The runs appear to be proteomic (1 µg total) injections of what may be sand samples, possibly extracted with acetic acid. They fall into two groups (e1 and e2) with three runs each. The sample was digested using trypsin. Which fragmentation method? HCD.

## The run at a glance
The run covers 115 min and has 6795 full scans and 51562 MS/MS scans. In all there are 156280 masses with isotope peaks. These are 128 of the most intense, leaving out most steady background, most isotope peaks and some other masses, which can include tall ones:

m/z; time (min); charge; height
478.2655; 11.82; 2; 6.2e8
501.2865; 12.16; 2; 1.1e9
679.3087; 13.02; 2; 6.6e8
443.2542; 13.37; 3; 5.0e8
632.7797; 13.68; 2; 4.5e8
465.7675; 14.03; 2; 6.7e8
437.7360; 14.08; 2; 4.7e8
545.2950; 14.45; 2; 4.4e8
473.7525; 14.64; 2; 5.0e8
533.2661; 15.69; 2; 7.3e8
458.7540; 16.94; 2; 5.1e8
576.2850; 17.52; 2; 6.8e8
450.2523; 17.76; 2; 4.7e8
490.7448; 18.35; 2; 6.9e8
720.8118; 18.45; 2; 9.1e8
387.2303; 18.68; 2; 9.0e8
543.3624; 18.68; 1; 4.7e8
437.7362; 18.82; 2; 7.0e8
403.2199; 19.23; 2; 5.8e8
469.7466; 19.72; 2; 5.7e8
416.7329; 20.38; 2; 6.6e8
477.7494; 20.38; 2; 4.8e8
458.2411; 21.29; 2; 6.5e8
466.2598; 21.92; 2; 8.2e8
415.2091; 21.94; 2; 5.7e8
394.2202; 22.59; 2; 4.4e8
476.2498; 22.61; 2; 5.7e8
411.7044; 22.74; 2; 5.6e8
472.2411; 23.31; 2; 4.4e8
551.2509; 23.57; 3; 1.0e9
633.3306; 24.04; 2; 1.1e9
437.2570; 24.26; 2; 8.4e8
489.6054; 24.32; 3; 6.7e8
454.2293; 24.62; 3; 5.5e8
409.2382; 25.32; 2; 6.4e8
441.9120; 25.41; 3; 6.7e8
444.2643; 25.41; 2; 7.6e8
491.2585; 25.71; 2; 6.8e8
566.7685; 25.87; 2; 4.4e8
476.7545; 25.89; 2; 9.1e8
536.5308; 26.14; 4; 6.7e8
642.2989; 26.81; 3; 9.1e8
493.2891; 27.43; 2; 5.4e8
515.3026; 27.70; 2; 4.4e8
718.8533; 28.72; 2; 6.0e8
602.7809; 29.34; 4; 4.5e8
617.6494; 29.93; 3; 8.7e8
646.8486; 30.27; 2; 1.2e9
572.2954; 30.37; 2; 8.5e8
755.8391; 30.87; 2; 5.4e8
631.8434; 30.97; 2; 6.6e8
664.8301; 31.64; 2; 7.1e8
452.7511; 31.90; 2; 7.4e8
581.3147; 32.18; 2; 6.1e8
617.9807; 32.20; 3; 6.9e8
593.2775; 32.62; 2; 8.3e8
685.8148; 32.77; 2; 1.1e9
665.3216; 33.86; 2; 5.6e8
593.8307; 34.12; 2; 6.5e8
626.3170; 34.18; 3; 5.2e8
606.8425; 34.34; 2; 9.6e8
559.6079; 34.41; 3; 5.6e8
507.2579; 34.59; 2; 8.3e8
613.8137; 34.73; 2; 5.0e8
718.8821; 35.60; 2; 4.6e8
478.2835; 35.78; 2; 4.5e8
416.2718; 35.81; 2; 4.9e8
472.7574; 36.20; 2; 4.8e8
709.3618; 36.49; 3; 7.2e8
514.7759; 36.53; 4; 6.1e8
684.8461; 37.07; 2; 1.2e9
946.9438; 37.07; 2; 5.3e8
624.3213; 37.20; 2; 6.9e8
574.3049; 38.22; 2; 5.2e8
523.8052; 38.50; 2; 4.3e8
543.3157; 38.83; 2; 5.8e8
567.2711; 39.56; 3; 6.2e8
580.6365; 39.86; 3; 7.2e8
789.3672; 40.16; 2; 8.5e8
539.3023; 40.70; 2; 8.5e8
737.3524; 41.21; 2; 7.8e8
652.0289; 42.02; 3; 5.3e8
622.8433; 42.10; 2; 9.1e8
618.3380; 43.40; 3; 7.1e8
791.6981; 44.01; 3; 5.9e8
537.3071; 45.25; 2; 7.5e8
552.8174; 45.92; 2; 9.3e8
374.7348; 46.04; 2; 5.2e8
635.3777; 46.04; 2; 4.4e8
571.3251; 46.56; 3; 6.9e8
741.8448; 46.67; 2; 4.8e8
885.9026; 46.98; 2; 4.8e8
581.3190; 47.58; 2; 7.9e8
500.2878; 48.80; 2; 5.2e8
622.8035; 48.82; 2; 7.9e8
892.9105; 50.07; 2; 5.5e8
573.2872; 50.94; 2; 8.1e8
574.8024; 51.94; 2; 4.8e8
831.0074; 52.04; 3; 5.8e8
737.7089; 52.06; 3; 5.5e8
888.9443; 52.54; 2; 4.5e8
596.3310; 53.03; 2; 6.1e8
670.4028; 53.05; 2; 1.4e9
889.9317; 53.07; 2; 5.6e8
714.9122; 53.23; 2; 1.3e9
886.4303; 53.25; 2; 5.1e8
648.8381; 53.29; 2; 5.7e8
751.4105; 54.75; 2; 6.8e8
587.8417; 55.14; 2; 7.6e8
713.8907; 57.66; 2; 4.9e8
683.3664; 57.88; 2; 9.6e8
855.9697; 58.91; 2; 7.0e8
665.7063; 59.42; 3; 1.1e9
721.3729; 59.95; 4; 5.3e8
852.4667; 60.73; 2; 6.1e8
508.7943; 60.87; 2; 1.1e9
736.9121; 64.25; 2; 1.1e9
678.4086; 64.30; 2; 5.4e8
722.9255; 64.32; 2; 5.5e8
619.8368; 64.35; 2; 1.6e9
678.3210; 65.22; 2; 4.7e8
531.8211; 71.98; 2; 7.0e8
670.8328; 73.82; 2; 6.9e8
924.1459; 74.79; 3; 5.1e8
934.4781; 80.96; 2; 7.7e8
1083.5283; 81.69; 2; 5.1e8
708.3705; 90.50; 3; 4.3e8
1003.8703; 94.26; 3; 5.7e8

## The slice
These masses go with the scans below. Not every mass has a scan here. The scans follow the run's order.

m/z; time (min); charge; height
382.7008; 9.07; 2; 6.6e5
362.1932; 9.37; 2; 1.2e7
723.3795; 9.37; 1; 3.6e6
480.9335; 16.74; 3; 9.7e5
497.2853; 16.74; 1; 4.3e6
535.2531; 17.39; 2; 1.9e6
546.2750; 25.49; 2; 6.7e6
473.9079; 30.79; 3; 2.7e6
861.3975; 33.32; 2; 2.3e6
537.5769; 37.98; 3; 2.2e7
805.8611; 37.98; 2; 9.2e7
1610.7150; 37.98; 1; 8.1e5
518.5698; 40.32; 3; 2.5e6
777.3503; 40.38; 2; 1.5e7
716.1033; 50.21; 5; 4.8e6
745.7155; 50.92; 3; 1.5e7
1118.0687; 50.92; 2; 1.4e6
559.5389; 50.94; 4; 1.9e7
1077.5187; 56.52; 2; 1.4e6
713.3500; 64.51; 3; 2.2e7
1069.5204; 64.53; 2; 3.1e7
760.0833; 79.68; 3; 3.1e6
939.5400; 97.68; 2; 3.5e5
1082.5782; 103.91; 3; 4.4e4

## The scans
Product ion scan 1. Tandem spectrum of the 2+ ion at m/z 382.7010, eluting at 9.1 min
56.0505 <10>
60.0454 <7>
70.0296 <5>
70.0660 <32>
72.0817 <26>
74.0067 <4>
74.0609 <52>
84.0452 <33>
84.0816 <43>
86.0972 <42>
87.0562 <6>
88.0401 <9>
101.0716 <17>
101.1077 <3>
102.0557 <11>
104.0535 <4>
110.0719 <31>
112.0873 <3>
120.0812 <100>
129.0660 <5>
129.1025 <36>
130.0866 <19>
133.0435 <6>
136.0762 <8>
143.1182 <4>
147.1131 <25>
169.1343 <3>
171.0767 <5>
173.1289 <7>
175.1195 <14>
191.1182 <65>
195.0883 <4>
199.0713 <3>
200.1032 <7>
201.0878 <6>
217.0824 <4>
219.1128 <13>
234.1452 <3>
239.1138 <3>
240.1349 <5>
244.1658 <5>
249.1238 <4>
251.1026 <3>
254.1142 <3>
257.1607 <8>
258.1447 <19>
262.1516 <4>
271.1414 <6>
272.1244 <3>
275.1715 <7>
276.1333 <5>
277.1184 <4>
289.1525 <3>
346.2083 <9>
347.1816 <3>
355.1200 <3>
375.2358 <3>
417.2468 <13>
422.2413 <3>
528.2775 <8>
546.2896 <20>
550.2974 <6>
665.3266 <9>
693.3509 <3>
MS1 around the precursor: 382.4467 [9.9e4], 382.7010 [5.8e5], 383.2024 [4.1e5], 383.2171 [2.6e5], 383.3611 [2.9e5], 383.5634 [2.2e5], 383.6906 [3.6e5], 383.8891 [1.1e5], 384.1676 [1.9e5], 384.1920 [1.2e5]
Plausible peptides:
#1 AFEAAQK, probability 0.99
Assigned peaks: 120.0812 immonium F | 191.1182 a2 | 84.0816 immonium K-NH3 | 129.1025 y1-H2O | 84.0452 immonium E-H2O | 147.1131 y1 | 546.2896 y5 | 130.0866 y1-NH3 | 258.1447 y2-NH3 | 101.0716 immonium Q | 417.2468 y4 | 219.1128 b2 | 102.0557 immonium E | 346.2083 y3 | 528.2775 y5-H2O | 257.1607 y2-H2O | 275.1715 y2 | 271.1414 int. AAQ | 272.1244 int. EAA | 693.3509 y6 | 347.1816 y6 2+ | 254.1142 int. EAA-H2O | 101.1077 immonium K

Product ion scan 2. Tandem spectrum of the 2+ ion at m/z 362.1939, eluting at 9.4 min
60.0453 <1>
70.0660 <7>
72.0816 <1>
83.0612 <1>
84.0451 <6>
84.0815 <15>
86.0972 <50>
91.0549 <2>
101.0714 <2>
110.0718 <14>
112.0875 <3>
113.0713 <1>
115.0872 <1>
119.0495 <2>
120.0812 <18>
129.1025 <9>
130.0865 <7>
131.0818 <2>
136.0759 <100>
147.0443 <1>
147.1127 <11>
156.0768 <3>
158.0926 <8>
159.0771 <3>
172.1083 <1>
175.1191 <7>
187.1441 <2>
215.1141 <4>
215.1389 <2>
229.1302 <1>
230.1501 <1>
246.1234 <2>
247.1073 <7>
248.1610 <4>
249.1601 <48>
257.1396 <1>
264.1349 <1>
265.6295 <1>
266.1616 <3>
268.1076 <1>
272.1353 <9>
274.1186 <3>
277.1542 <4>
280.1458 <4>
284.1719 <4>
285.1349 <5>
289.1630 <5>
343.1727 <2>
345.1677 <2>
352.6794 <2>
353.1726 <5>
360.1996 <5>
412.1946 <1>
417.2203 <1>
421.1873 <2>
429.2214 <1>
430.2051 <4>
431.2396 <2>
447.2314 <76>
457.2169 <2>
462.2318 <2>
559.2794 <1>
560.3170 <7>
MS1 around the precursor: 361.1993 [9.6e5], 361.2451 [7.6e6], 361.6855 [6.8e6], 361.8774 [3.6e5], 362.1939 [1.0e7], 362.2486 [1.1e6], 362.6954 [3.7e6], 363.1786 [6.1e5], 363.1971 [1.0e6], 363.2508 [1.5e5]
Plausible peptides:
#1 YISAGGR, probability 0.99
Assigned peaks: 136.0759 immonium Y | 447.2314 y5 | 86.0972 immonium L/I | 249.1601 a2 | 272.1353 y3-NH3 | 158.0926 y1-NH3 | 175.1191 y1 | 560.3170 y6 | 360.1996 y4 | 289.1630 y3 | 215.1141 y2-NH3 | 430.2051 y5-NH3 | 277.1542 b2 | 112.0875 immonium R-NH3 | 159.0771 int. SA | 131.0818 int. SA-CO | 343.1727 y4-NH3 | 429.2214 y5-H2O | 60.0453 immonium S

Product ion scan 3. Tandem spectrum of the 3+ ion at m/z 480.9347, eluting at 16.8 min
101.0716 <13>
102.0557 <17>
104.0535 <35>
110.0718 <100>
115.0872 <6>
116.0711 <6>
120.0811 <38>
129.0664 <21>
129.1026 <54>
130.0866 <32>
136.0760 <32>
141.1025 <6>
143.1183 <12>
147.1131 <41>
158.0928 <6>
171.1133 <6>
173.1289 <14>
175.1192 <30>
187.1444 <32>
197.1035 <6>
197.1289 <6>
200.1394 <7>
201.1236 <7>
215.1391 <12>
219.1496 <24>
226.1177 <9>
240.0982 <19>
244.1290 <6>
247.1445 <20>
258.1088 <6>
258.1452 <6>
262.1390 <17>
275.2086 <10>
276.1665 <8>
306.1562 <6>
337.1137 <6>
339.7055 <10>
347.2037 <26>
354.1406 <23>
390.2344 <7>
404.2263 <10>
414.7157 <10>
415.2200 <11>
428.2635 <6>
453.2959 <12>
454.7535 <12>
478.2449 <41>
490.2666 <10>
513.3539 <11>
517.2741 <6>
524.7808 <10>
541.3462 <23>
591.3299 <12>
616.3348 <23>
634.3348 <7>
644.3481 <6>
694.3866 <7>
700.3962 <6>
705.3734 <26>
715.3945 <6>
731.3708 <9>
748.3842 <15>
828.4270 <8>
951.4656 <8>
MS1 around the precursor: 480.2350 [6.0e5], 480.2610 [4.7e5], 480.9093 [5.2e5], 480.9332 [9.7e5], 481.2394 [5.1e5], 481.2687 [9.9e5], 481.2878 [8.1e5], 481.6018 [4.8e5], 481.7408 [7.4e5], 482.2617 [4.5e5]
Plausible peptides:
#1 RLTGLHETASIDK, probability 0.99
Assigned peaks: 110.0718 immonium H | 129.1026 y1-H2O | 147.1131 y1 | 130.0866 y1-NH3 | 541.3462 b5 | 616.3348 y6-H2O | 102.0557 immonium E | 262.1390 y2 | 454.7535 b8 2+ | 513.3539 a5 | 404.2263 b7 2+ | 490.2666 b9 2+ | 524.7808 b10-H2O 2+ | 339.7055 b6 2+ | 634.3348 y6 | 244.1290 y2-H2O | 258.1452 y5-H2O 2+ | 428.2635 b4

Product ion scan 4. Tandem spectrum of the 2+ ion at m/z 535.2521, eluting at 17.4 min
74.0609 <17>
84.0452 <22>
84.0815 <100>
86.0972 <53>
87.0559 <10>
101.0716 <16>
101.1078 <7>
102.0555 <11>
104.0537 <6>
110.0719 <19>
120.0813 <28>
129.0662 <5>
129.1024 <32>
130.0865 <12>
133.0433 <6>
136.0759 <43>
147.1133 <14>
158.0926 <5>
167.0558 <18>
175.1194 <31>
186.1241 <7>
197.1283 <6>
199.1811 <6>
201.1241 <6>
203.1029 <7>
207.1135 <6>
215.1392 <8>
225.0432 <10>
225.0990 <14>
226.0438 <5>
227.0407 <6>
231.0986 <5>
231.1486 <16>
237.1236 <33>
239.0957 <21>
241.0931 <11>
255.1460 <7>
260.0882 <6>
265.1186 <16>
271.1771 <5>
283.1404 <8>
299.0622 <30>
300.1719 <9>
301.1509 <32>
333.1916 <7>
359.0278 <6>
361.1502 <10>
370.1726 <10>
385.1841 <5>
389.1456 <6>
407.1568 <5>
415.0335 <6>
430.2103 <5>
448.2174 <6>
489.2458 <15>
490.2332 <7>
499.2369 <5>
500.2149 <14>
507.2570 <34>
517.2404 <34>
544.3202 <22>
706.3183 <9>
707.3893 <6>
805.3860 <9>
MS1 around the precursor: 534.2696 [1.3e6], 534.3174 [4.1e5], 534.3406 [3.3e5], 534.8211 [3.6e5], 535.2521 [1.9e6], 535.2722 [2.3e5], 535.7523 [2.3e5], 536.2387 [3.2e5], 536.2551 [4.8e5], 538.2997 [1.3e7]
Plausible peptides:
#1 TYVAAMDNGK, probability 0.90
Assigned peaks: 84.0815 immonium K-NH3 | 136.0759 immonium Y | 237.1236 a2 | 301.1509 y3-NH3 | 129.1024 y1-H2O | 74.0609 a1 | 265.1186 b2 | 147.1133 y1 | 130.0865 y1-NH3 | 87.0559 immonium N | 805.3860 y8 | 706.3183 y7 | 186.1241 y2-H2O | 101.1078 immonium K | 104.0537 immonium M | 389.1456 int. AAMD

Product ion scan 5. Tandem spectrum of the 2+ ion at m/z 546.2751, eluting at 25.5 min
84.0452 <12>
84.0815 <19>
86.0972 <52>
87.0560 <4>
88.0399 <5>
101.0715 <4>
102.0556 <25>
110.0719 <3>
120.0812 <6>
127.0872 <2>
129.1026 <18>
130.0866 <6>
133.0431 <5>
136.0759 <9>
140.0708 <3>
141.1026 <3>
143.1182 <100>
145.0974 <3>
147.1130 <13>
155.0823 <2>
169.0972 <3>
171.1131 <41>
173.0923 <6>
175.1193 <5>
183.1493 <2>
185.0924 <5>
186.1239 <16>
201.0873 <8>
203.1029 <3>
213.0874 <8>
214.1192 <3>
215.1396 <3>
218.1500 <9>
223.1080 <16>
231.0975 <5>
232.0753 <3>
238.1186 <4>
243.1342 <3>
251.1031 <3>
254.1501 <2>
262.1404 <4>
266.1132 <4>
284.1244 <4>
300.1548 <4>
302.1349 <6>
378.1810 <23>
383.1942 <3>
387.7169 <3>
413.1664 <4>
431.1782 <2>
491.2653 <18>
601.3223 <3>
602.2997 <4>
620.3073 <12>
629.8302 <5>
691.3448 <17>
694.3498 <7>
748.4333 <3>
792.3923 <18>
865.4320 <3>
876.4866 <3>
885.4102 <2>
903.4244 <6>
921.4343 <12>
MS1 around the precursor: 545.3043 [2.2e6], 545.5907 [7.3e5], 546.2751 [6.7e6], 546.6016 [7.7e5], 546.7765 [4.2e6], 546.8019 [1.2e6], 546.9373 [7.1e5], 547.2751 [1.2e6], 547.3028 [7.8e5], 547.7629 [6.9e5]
Plausible peptides:
#1 GLETAELC(cam)AK, probability 0.99
Assigned peaks: 143.1182 a2 | 86.0972 immonium L/I | 171.1131 b2 | 102.0556 immonium E | 378.1810 y3 | 84.0815 immonium K-NH3 | 792.3923 y7 | 491.2653 y4 | 129.1026 y1-H2O | 691.3448 y6 | 147.1130 y1 | 620.3073 y5 | 84.0452 immonium E-H2O | 921.4343 y8 | 218.1500 y2 | 201.0873 int. AE | 213.0874 int. ET-H2O | 130.0866 y1-NH3 | 903.4244 y8-H2O | 302.1349 int. ETA | 173.0923 int. TA | 231.0975 int. ET | 133.0431 immonium C(cam) | 602.2997 y5-H2O | 300.1548 b3 | 284.1244 int. ETA-H2O | 203.1029 int. ET-CO | 232.0753 int. C(cam)A | 145.0974 int. TA-CO | 243.1342 int. LE | 383.1942 b4-H2O | 215.1396 int. LE-CO | 155.0823 int. TA-H2O | 431.1782 int. ETAE

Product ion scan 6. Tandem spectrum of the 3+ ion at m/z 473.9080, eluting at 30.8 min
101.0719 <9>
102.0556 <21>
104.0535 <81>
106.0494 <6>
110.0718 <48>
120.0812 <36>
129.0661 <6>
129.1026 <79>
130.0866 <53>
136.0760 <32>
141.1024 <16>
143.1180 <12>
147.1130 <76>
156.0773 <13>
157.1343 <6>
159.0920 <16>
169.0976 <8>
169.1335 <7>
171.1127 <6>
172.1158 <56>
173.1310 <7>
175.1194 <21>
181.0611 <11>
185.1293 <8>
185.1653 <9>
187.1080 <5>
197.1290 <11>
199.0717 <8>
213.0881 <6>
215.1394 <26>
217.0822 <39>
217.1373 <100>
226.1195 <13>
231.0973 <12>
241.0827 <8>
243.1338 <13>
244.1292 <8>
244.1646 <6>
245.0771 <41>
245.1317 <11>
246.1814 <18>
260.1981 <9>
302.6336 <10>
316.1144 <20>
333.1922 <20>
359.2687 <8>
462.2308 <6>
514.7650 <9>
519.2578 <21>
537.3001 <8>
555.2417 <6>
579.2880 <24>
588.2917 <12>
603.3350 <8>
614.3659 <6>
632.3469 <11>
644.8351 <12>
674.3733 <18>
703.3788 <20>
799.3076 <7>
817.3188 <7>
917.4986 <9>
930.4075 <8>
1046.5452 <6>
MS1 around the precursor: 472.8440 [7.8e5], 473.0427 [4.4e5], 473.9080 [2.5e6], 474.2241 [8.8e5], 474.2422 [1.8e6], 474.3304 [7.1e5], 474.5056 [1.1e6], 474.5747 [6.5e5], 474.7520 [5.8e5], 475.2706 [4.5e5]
Plausible peptides:
#1 MIEEDKAEDLVK, probability 0.99
Assigned peaks: 217.1373 a2 | 104.0535 immonium M | 129.1026 y1-H2O | 147.1130 y1 | 130.0866 y1-NH3 | 579.2880 y10-H2O 2+ | 102.0556 immonium E | 316.1144 int. AED | 246.1814 y2 | 674.3733 y6 | 588.2917 y10 2+ | 644.8351 y11 2+ | 245.1317 b2 | 514.7650 y9-H2O 2+ | 917.4986 y8 | 359.2687 y3 | 603.3350 y5 | 1046.5452 y9

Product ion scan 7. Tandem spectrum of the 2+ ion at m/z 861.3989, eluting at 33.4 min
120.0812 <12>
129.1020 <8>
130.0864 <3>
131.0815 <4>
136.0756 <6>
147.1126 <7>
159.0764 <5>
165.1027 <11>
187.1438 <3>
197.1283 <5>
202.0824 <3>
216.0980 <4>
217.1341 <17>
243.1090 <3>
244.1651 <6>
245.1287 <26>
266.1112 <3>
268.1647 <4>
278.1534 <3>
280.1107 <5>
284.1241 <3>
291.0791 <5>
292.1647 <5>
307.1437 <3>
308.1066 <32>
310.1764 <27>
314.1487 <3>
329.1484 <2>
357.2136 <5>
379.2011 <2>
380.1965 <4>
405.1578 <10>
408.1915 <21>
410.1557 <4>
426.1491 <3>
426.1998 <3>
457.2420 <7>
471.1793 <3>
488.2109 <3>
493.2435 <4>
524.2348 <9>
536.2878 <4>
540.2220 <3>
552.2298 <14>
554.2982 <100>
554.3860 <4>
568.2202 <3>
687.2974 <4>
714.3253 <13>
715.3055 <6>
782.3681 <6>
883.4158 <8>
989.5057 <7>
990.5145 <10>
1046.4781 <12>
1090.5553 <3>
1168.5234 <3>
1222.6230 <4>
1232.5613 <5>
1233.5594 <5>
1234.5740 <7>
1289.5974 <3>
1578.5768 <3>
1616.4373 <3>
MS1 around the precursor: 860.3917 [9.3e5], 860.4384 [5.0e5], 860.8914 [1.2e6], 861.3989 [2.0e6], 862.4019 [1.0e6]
Plausible peptides: none found

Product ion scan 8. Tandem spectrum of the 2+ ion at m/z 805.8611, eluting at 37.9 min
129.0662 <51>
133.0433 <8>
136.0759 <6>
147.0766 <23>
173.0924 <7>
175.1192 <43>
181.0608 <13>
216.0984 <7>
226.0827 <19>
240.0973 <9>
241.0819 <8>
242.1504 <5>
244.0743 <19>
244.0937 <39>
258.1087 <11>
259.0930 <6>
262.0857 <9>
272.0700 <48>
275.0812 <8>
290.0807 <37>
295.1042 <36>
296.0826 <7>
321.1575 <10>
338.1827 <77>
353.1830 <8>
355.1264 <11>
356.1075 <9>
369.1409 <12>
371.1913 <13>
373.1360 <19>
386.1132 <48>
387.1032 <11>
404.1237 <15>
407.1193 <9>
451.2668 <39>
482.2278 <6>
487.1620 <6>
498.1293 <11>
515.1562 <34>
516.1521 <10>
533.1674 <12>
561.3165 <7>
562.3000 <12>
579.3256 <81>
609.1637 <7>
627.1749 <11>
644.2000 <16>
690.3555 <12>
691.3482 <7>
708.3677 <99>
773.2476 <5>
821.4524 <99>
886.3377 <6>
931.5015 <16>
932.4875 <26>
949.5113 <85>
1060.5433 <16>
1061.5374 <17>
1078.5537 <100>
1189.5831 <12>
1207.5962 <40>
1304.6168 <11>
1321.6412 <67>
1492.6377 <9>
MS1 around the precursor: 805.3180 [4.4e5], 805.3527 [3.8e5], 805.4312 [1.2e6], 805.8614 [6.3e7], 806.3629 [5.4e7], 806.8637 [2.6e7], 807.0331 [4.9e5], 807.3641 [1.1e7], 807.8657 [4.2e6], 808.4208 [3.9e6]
Plausible peptides:
#1 EC(cam)NEEQLEQIYR, probability 0.99
Assigned peaks: 1078.5537 y8 | 708.3677 y5 | 821.4524 y6 | 949.5113 y7 | 579.3256 y4 | 338.1827 y2 | 1321.6412 y10 | 386.1132 b3-H2O | 272.0700 b2-H2O | 175.1192 y1 | 1207.5962 y9 | 451.2668 y3 | 244.0937 int. NE | 290.0807 b2 | 515.1562 b4-H2O | 932.4875 y7-NH3 | 373.1360 int. NEE | 226.0827 int. NE-H2O | 1061.5374 y8-H2O isotope | 1060.5433 y8-H2O | 931.5015 y7-H2O | 644.2000 b5-H2O | 404.1237 b3 | 371.1913 int. EQL | 690.3555 y5-H2O | 1189.5831 y9-H2O | 533.1674 b4 | 562.3000 y4-NH3 | 1304.6168 y10-NH3 | 258.1087 int. EQ | 355.1264 int. NEE-H2O | 321.1575 y2-NH3 | 262.0857 a2 | 240.0973 int. EQ-H2O | 241.0819 int. EE-H2O | 275.0812 int. C(cam)N | 133.0433 immonium C(cam) | 353.1830 int. EQL-H2O | 691.3482 y5-NH3 | 561.3165 y4-H2O | 216.0984 int. NE-CO | 259.0930 int. EE | 136.0759 immonium Y | 242.1504 int. QL | 773.2476 b6-NH3

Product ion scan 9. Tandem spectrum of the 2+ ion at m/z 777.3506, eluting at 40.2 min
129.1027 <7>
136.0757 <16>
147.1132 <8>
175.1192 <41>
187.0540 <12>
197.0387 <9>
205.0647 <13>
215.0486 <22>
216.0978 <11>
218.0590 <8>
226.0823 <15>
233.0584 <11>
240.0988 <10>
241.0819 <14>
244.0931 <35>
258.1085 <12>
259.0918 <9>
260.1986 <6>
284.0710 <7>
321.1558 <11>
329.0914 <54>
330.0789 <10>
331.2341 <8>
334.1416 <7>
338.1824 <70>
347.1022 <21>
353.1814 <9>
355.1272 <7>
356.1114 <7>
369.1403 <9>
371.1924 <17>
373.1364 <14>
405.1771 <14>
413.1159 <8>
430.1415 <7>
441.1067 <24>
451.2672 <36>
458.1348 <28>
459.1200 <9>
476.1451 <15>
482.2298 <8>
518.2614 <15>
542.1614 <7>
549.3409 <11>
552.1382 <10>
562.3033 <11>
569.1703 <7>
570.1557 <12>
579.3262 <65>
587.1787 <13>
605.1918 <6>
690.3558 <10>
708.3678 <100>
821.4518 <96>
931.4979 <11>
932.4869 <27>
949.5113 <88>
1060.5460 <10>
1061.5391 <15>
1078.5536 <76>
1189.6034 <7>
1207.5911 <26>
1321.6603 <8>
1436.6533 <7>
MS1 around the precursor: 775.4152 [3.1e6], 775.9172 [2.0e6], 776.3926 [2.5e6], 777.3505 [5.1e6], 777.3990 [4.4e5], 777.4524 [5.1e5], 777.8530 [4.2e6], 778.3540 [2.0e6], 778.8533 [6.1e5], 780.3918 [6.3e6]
Relative to scan 8, the neutral mass is about 57.02 Da lighter. Shared peaks include that scan's y2, y3, y4, y5, y6, y7, y8 and y9. Shifted by that mass: scan 8's b2 to 233.0584, b3 to 347.1022, b4 to 476.1451.
Plausible peptides:
#1 ECNEEQLEQIYR, probability 0.99
Assigned peaks: 708.3678 y5 | 821.4518 y6 | 949.5113 y7 | 1078.5536 y8 | 338.1824 y2 | 579.3262 y4 | 329.0914 b3-H2O | 175.1192 y1 | 451.2672 y3 | 244.0931 int. NE | 458.1348 b4-H2O | 932.4869 y7-NH3 | 1207.5911 y9 | 215.0486 b2-H2O | 347.1022 b3 | 371.1924 int. EQL | 136.0757 immonium Y | 476.1451 b4 | 226.0823 int. NE-H2O | 241.0819 int. EE-H2O | 373.1364 int. NEE | 587.1787 b5-H2O | 205.0647 a2 | 258.1085 int. EQ | 931.4979 y7-H2O | 321.1558 y2-NH3 | 562.3033 y4-NH3 | 216.0978 int. NE-CO | 233.0584 b2 | 1060.5460 y8-H2O | 690.3558 y5-H2O | 330.0789 b3-NH3 | 240.0988 int. EQ-H2O | 353.1814 int. EQL-H2O | 459.1200 b4-NH3 | 259.0918 int. EE | 218.0590 int. CN | 355.1272 int. NEE-H2O | 605.1918 b5

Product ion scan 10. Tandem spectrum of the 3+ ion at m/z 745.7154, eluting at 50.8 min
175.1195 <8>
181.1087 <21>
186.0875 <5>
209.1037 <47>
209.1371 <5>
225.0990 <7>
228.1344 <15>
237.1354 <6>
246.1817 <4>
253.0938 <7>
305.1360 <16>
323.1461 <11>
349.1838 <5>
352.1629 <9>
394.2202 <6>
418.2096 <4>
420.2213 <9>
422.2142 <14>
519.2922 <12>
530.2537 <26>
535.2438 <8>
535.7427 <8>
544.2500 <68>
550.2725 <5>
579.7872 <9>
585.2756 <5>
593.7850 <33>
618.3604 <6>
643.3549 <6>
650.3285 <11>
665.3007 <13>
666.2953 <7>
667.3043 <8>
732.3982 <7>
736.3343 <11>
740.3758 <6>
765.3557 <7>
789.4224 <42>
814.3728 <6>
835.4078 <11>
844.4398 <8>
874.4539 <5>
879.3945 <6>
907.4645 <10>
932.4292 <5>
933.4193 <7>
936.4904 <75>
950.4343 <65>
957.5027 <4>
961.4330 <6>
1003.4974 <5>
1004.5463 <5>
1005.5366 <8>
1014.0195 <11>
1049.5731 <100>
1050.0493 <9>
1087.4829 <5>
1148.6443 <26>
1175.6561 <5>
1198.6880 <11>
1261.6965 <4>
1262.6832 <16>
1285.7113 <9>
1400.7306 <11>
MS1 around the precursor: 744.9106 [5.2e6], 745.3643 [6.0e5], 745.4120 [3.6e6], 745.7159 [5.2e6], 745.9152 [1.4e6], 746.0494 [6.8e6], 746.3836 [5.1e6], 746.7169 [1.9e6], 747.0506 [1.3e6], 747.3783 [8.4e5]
Plausible peptides:
#1 HANVGADAVDHVIFGNVVASSR, probability 0.99
Assigned peaks: 1049.5731 y10 | 936.4904 y9 | 544.2500 b11 2+ | 950.4343 b10 | 209.1037 b2 | 789.4224 y8 | 593.7850 b12 2+ | 1148.6443 y11 | 181.1087 a2 | 305.1360 b3-H2O | 228.1344 int. VGA | 422.2142 b4 | 665.3007 b7 | 519.2922 y5 | 736.3343 b8 | 1014.0195 y20 2+ | 650.3285 b13 2+ | 1400.7306 y13 | 835.4078 b9 | 323.1461 b3 | 907.4645 y18 2+ | 352.1629 int. VDH | 420.2213 y4 | 1285.7113 y12 | 175.1195 y1 | 535.7427 b11-NH3 2+ | 535.2438 b11-H2O 2+ | 253.0938 int. DH | 732.3982 y7 | 225.0990 int. DH-CO | 237.1354 int. HV | 618.3604 y6 | 643.3549 y12 2+ | 394.2202 a4 | 932.4292 b10-H2O | 349.1838 y3 | 186.0875 int. AN | 550.2725 b6 | 585.2756 b12-NH3 2+ | 418.2096 b9 2+

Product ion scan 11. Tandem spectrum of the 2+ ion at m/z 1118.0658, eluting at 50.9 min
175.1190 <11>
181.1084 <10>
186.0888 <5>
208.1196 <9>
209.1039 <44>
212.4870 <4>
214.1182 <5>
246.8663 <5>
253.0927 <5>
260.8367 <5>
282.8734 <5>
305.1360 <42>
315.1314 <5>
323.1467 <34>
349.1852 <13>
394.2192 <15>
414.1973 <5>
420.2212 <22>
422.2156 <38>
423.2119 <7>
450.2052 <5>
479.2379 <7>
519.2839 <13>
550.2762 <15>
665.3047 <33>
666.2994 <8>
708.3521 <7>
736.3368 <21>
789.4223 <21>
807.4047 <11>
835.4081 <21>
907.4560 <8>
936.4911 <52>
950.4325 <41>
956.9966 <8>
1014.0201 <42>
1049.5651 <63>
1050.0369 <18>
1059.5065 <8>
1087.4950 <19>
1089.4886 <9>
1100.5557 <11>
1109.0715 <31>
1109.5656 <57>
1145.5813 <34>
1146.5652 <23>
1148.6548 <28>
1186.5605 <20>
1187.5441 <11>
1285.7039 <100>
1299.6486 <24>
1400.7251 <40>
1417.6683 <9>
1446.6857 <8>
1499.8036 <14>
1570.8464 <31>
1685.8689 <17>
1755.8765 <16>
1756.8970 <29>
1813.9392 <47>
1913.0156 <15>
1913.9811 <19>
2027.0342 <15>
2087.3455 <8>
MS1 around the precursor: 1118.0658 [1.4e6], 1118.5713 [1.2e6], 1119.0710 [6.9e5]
The same neutral mass as scan 10, at another charge and at about the same time. Shared peaks include that scan's y8, y9, y10, y11, y12, y13, y18 2+ and y20 2+.
Plausible peptides:
#1 HANVGADAVDHVIFGNVVASSR, probability 0.99
Assigned peaks: 1285.7039 y12 | 1049.5651 y10 | 1109.5656 precursor-NH3 2+ | 936.4911 y9 | 1813.9392 y18 | 209.1039 b2 | 305.1360 b3-H2O | 1014.0201 y20 2+ | 950.4325 b10 | 1400.7251 y13 | 422.2156 b4 | 323.1467 b3 | 665.3047 b7 | 1109.0715 precursor-H2O 2+ | 1570.8464 y15 | 1756.8970 y17 | 1148.6548 y11 | 1299.6486 b13 | 420.2212 y4 | 789.4223 y8 | 835.4081 b9 | 736.3368 b8 | 1186.5605 b12 | 1087.4950 b11 | 1685.8689 y16 | 1913.0156 y19 | 2027.0342 y20 | 550.2762 b6 | 394.2192 a4 | 1499.8036 y14 | 519.2839 y5 | 349.1852 y3 | 175.1190 y1 | 181.1084 a2 | 907.4560 y18 2+ | 956.9966 y19 2+ | 479.2379 b5 | 214.1182 int. NV | 315.1314 int. GADA | 253.0927 int. DH | 186.0888 int. AN

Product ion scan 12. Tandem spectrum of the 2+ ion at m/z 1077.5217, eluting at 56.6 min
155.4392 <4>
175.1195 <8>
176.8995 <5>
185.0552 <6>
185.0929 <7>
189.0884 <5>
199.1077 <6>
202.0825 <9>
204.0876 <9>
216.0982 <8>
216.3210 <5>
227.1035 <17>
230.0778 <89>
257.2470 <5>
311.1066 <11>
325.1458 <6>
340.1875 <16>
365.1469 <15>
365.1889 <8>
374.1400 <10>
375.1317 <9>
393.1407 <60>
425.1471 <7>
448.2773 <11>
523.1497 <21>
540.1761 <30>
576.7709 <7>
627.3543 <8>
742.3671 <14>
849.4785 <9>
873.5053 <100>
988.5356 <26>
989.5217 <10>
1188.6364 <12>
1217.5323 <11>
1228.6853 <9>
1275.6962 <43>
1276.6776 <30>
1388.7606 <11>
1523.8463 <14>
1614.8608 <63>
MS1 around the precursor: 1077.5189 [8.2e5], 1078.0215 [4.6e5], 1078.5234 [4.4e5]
Plausible peptides:
#1 DNYM(ox)PEISTVDPSQLTSIK, probability 0.99
Assigned peaks: 873.5053 y8 | 230.0778 b2 | 1614.8608 y15 | 393.1407 b3 | 540.1761 b4 | 988.5356 y9 | 523.1497 b4-NH3 | 227.1035 int. PE | 340.1875 int. PEI | 365.1469 a3 | 311.1066 int. YM(ox) | 448.2773 y4 | 1217.5323 b11-CH4SO | 1388.7606 y13 | 374.1400 int. M(ox)PE | 202.0825 a2 | 375.1317 b3-H2O | 216.0982 int. SQ | 185.0929 int. PS | 425.1471 int. NYM(ox) | 199.1077 int. PE-CO | 189.0884 int. ST

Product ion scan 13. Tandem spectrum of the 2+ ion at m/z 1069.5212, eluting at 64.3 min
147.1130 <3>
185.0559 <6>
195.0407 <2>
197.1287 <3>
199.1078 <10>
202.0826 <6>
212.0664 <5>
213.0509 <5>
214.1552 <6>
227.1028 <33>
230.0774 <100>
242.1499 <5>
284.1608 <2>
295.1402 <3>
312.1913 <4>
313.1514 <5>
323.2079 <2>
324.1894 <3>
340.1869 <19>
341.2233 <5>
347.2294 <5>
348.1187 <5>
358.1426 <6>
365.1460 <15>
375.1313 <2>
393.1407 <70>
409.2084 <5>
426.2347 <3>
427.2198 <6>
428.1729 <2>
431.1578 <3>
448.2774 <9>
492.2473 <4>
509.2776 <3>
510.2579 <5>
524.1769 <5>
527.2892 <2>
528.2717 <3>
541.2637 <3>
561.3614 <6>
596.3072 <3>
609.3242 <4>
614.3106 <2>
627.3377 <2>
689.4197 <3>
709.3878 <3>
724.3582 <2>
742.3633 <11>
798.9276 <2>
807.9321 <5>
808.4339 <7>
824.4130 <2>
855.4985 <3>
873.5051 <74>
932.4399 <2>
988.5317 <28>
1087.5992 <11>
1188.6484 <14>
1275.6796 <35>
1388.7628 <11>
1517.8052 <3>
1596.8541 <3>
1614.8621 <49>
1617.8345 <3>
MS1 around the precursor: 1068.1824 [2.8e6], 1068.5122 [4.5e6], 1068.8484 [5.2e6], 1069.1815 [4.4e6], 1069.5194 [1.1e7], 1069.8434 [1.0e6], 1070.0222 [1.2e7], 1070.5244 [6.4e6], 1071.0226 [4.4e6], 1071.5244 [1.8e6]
Compared with scan 12, the neutral mass is about 16.00 Da lighter. Shared peaks include that scan's b2, b3, y4, y8, y9, y13 and y15. Moved by the same mass: that scan's b4 to 524.1769.
Plausible peptides:
#1 DNYMPEISTVDPSQLTSIK, probability 0.99
Assigned peaks: 230.0774 b2 | 873.5051 y8 | 393.1407 b3 | 1614.8621 y15 | 1275.6796 y12 | 227.1028 int. PE | 988.5317 y9 | 340.1869 int. PEI | 365.1460 a3 | 1188.6484 y11 | 1388.7628 y13 | 1087.5992 y10 | 199.1078 int. PE-CO | 448.2774 y4 | 808.4339 y15 2+ isotope | 561.3614 y5 | 202.0826 a2 | 427.2198 int. PEIS | 214.1552 int. QL-CO | 358.1426 int. MPE | 213.0509 b2-NH3 | 347.2294 y3 | 242.1499 int. QL | 212.0664 b2-H2O | 313.1514 int. PSQ | 807.9321 y15 2+ | 524.1769 b4 | 1517.8052 y14 | 426.2347 int. PSQL | 855.4985 y8-H2O | 689.4197 y6 | 1596.8541 y15-H2O | 147.1130 y1 | 295.1402 int. PSQ-H2O | 375.1313 b3-H2O | 798.9276 y15-H2O 2+ | 614.3106 int. PSQLTS | 627.3377 int. PEISTV

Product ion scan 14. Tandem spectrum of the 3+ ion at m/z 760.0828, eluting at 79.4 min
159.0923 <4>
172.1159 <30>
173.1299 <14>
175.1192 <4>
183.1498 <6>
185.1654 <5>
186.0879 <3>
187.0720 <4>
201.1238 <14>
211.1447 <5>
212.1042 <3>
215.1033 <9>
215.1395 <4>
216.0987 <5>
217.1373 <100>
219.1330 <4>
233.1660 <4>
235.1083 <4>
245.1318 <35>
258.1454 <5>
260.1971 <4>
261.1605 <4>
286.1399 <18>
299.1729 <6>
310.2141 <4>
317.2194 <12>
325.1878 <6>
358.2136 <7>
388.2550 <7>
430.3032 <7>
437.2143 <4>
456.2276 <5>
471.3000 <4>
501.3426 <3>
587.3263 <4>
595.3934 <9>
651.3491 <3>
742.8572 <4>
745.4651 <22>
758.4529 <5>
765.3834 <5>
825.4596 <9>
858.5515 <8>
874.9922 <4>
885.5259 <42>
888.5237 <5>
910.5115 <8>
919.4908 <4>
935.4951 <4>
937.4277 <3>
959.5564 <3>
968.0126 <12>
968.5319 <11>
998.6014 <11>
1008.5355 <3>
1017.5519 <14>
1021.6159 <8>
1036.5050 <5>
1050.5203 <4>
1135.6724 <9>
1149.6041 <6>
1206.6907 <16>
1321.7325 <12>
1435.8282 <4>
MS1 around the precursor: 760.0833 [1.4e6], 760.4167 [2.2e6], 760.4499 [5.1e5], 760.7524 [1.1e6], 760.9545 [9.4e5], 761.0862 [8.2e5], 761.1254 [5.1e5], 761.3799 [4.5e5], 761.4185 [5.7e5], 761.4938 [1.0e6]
Plausible peptides:
#1 MIVDAVNTLDAHLPLNMIGIK, probability 0.99
Assigned peaks: 217.1373 a2 | 885.5259 y8 | 245.1318 b2 | 286.1399 int. VDA | 1206.6907 y11 | 1017.5519 y19 2+ | 968.0126 y18 2+ | 1321.7325 y12 | 317.2194 y3 | 998.6014 y9 | 825.4596 y15 2+ | 1135.6724 y10 | 215.1033 int. VD | 910.5115 y17 2+ | 430.3032 y4 | 325.1878 int. PLN | 183.1498 int. LP-CO | 211.1447 int. LP | 216.0987 int. NT | 456.2276 int. PLNM | 874.9922 y16 2+ | 187.0720 int. DA | 437.2143 int. LDAH | 260.1971 y2 | 215.1395 int. TL

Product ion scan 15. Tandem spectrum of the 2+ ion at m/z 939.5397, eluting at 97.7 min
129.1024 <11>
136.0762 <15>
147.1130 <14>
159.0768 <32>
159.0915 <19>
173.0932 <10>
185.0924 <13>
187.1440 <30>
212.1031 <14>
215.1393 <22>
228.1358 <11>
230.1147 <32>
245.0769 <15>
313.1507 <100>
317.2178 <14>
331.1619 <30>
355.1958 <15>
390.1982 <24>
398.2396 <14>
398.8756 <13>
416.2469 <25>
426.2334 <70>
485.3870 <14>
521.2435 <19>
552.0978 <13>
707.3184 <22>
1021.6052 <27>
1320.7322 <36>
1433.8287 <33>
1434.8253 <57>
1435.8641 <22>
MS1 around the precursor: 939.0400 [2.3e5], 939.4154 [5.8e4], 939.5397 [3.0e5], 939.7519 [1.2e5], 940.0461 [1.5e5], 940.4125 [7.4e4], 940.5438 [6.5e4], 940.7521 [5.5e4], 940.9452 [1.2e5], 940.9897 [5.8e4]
Plausible peptides:
#1 TGATIIDAIDTLYLVGLK as its M+1 isotope, probability 0.90
Assigned peaks: 313.1507 b4-H2O | 426.2334 b5-H2O | 1434.8253 y13 isotope | 1320.7322 y12 | 1433.8287 y13 | 159.0768 b2 | 230.1147 b3 | 331.1619 b4 | 187.1440 int. TI-CO | 1021.6052 y9 | 215.1393 int. TI | 136.0762 immonium Y | 317.2178 y3 | 147.1130 y1 | 212.1031 b3-H2O | 129.1024 y1-H2O | 173.0932 int. AT

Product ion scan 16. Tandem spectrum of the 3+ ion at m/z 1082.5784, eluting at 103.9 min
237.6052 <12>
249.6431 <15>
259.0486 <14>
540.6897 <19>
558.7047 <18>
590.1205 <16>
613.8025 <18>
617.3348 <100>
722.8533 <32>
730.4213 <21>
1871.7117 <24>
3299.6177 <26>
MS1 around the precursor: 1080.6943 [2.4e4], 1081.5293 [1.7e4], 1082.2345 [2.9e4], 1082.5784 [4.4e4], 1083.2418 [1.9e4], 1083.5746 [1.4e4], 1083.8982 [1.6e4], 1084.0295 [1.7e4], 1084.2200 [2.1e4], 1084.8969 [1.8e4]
Plausible peptides:
#1 QLVEFETYLNSLKEPADAEKPLEIPEIK as its M+2 isotope, probability 0.35
#2 IVRASNGDAWVEAHGKLYSPSQIGAFVLMK as its M+1 isotope, probability 0.15
More than one peptide fits the precursor and some of the fragments.
Assigned peaks, taking the likeliest candidate: 617.3348 b5

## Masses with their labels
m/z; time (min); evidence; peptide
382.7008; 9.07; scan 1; AFEAAQK
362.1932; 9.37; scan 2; YISAGGR
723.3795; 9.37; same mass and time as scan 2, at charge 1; YISAGGR
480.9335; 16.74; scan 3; RLTGLHETASIDK
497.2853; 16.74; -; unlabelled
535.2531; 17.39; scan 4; TYVAAMDNGK
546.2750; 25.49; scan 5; GLETAELC(cam)AK
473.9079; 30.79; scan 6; MIEEDKAEDLVK
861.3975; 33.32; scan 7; unlabelled
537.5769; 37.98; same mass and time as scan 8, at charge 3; EC(cam)NEEQLEQIYR
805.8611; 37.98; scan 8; EC(cam)NEEQLEQIYR
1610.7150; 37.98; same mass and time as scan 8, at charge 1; EC(cam)NEEQLEQIYR
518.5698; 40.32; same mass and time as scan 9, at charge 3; ECNEEQLEQIYR
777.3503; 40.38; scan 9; ECNEEQLEQIYR
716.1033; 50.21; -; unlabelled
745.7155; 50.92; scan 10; HANVGADAVDHVIFGNVVASSR
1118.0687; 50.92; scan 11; HANVGADAVDHVIFGNVVASSR
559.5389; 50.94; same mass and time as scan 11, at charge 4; HANVGADAVDHVIFGNVVASSR
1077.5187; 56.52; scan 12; DNYM(ox)PEISTVDPSQLTSIK
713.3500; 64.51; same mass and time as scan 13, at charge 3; DNYMPEISTVDPSQLTSIK
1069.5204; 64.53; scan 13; DNYMPEISTVDPSQLTSIK
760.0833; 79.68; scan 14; MIVDAVNTLDAHLPLNMIGIK
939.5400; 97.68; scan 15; TGATIIDAIDTLYLVGLK as its M+1 isotope
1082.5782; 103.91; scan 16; QLVEFETYLNSLKEPADAEKPLEIPEIK as its M+2 isotope (only a guess)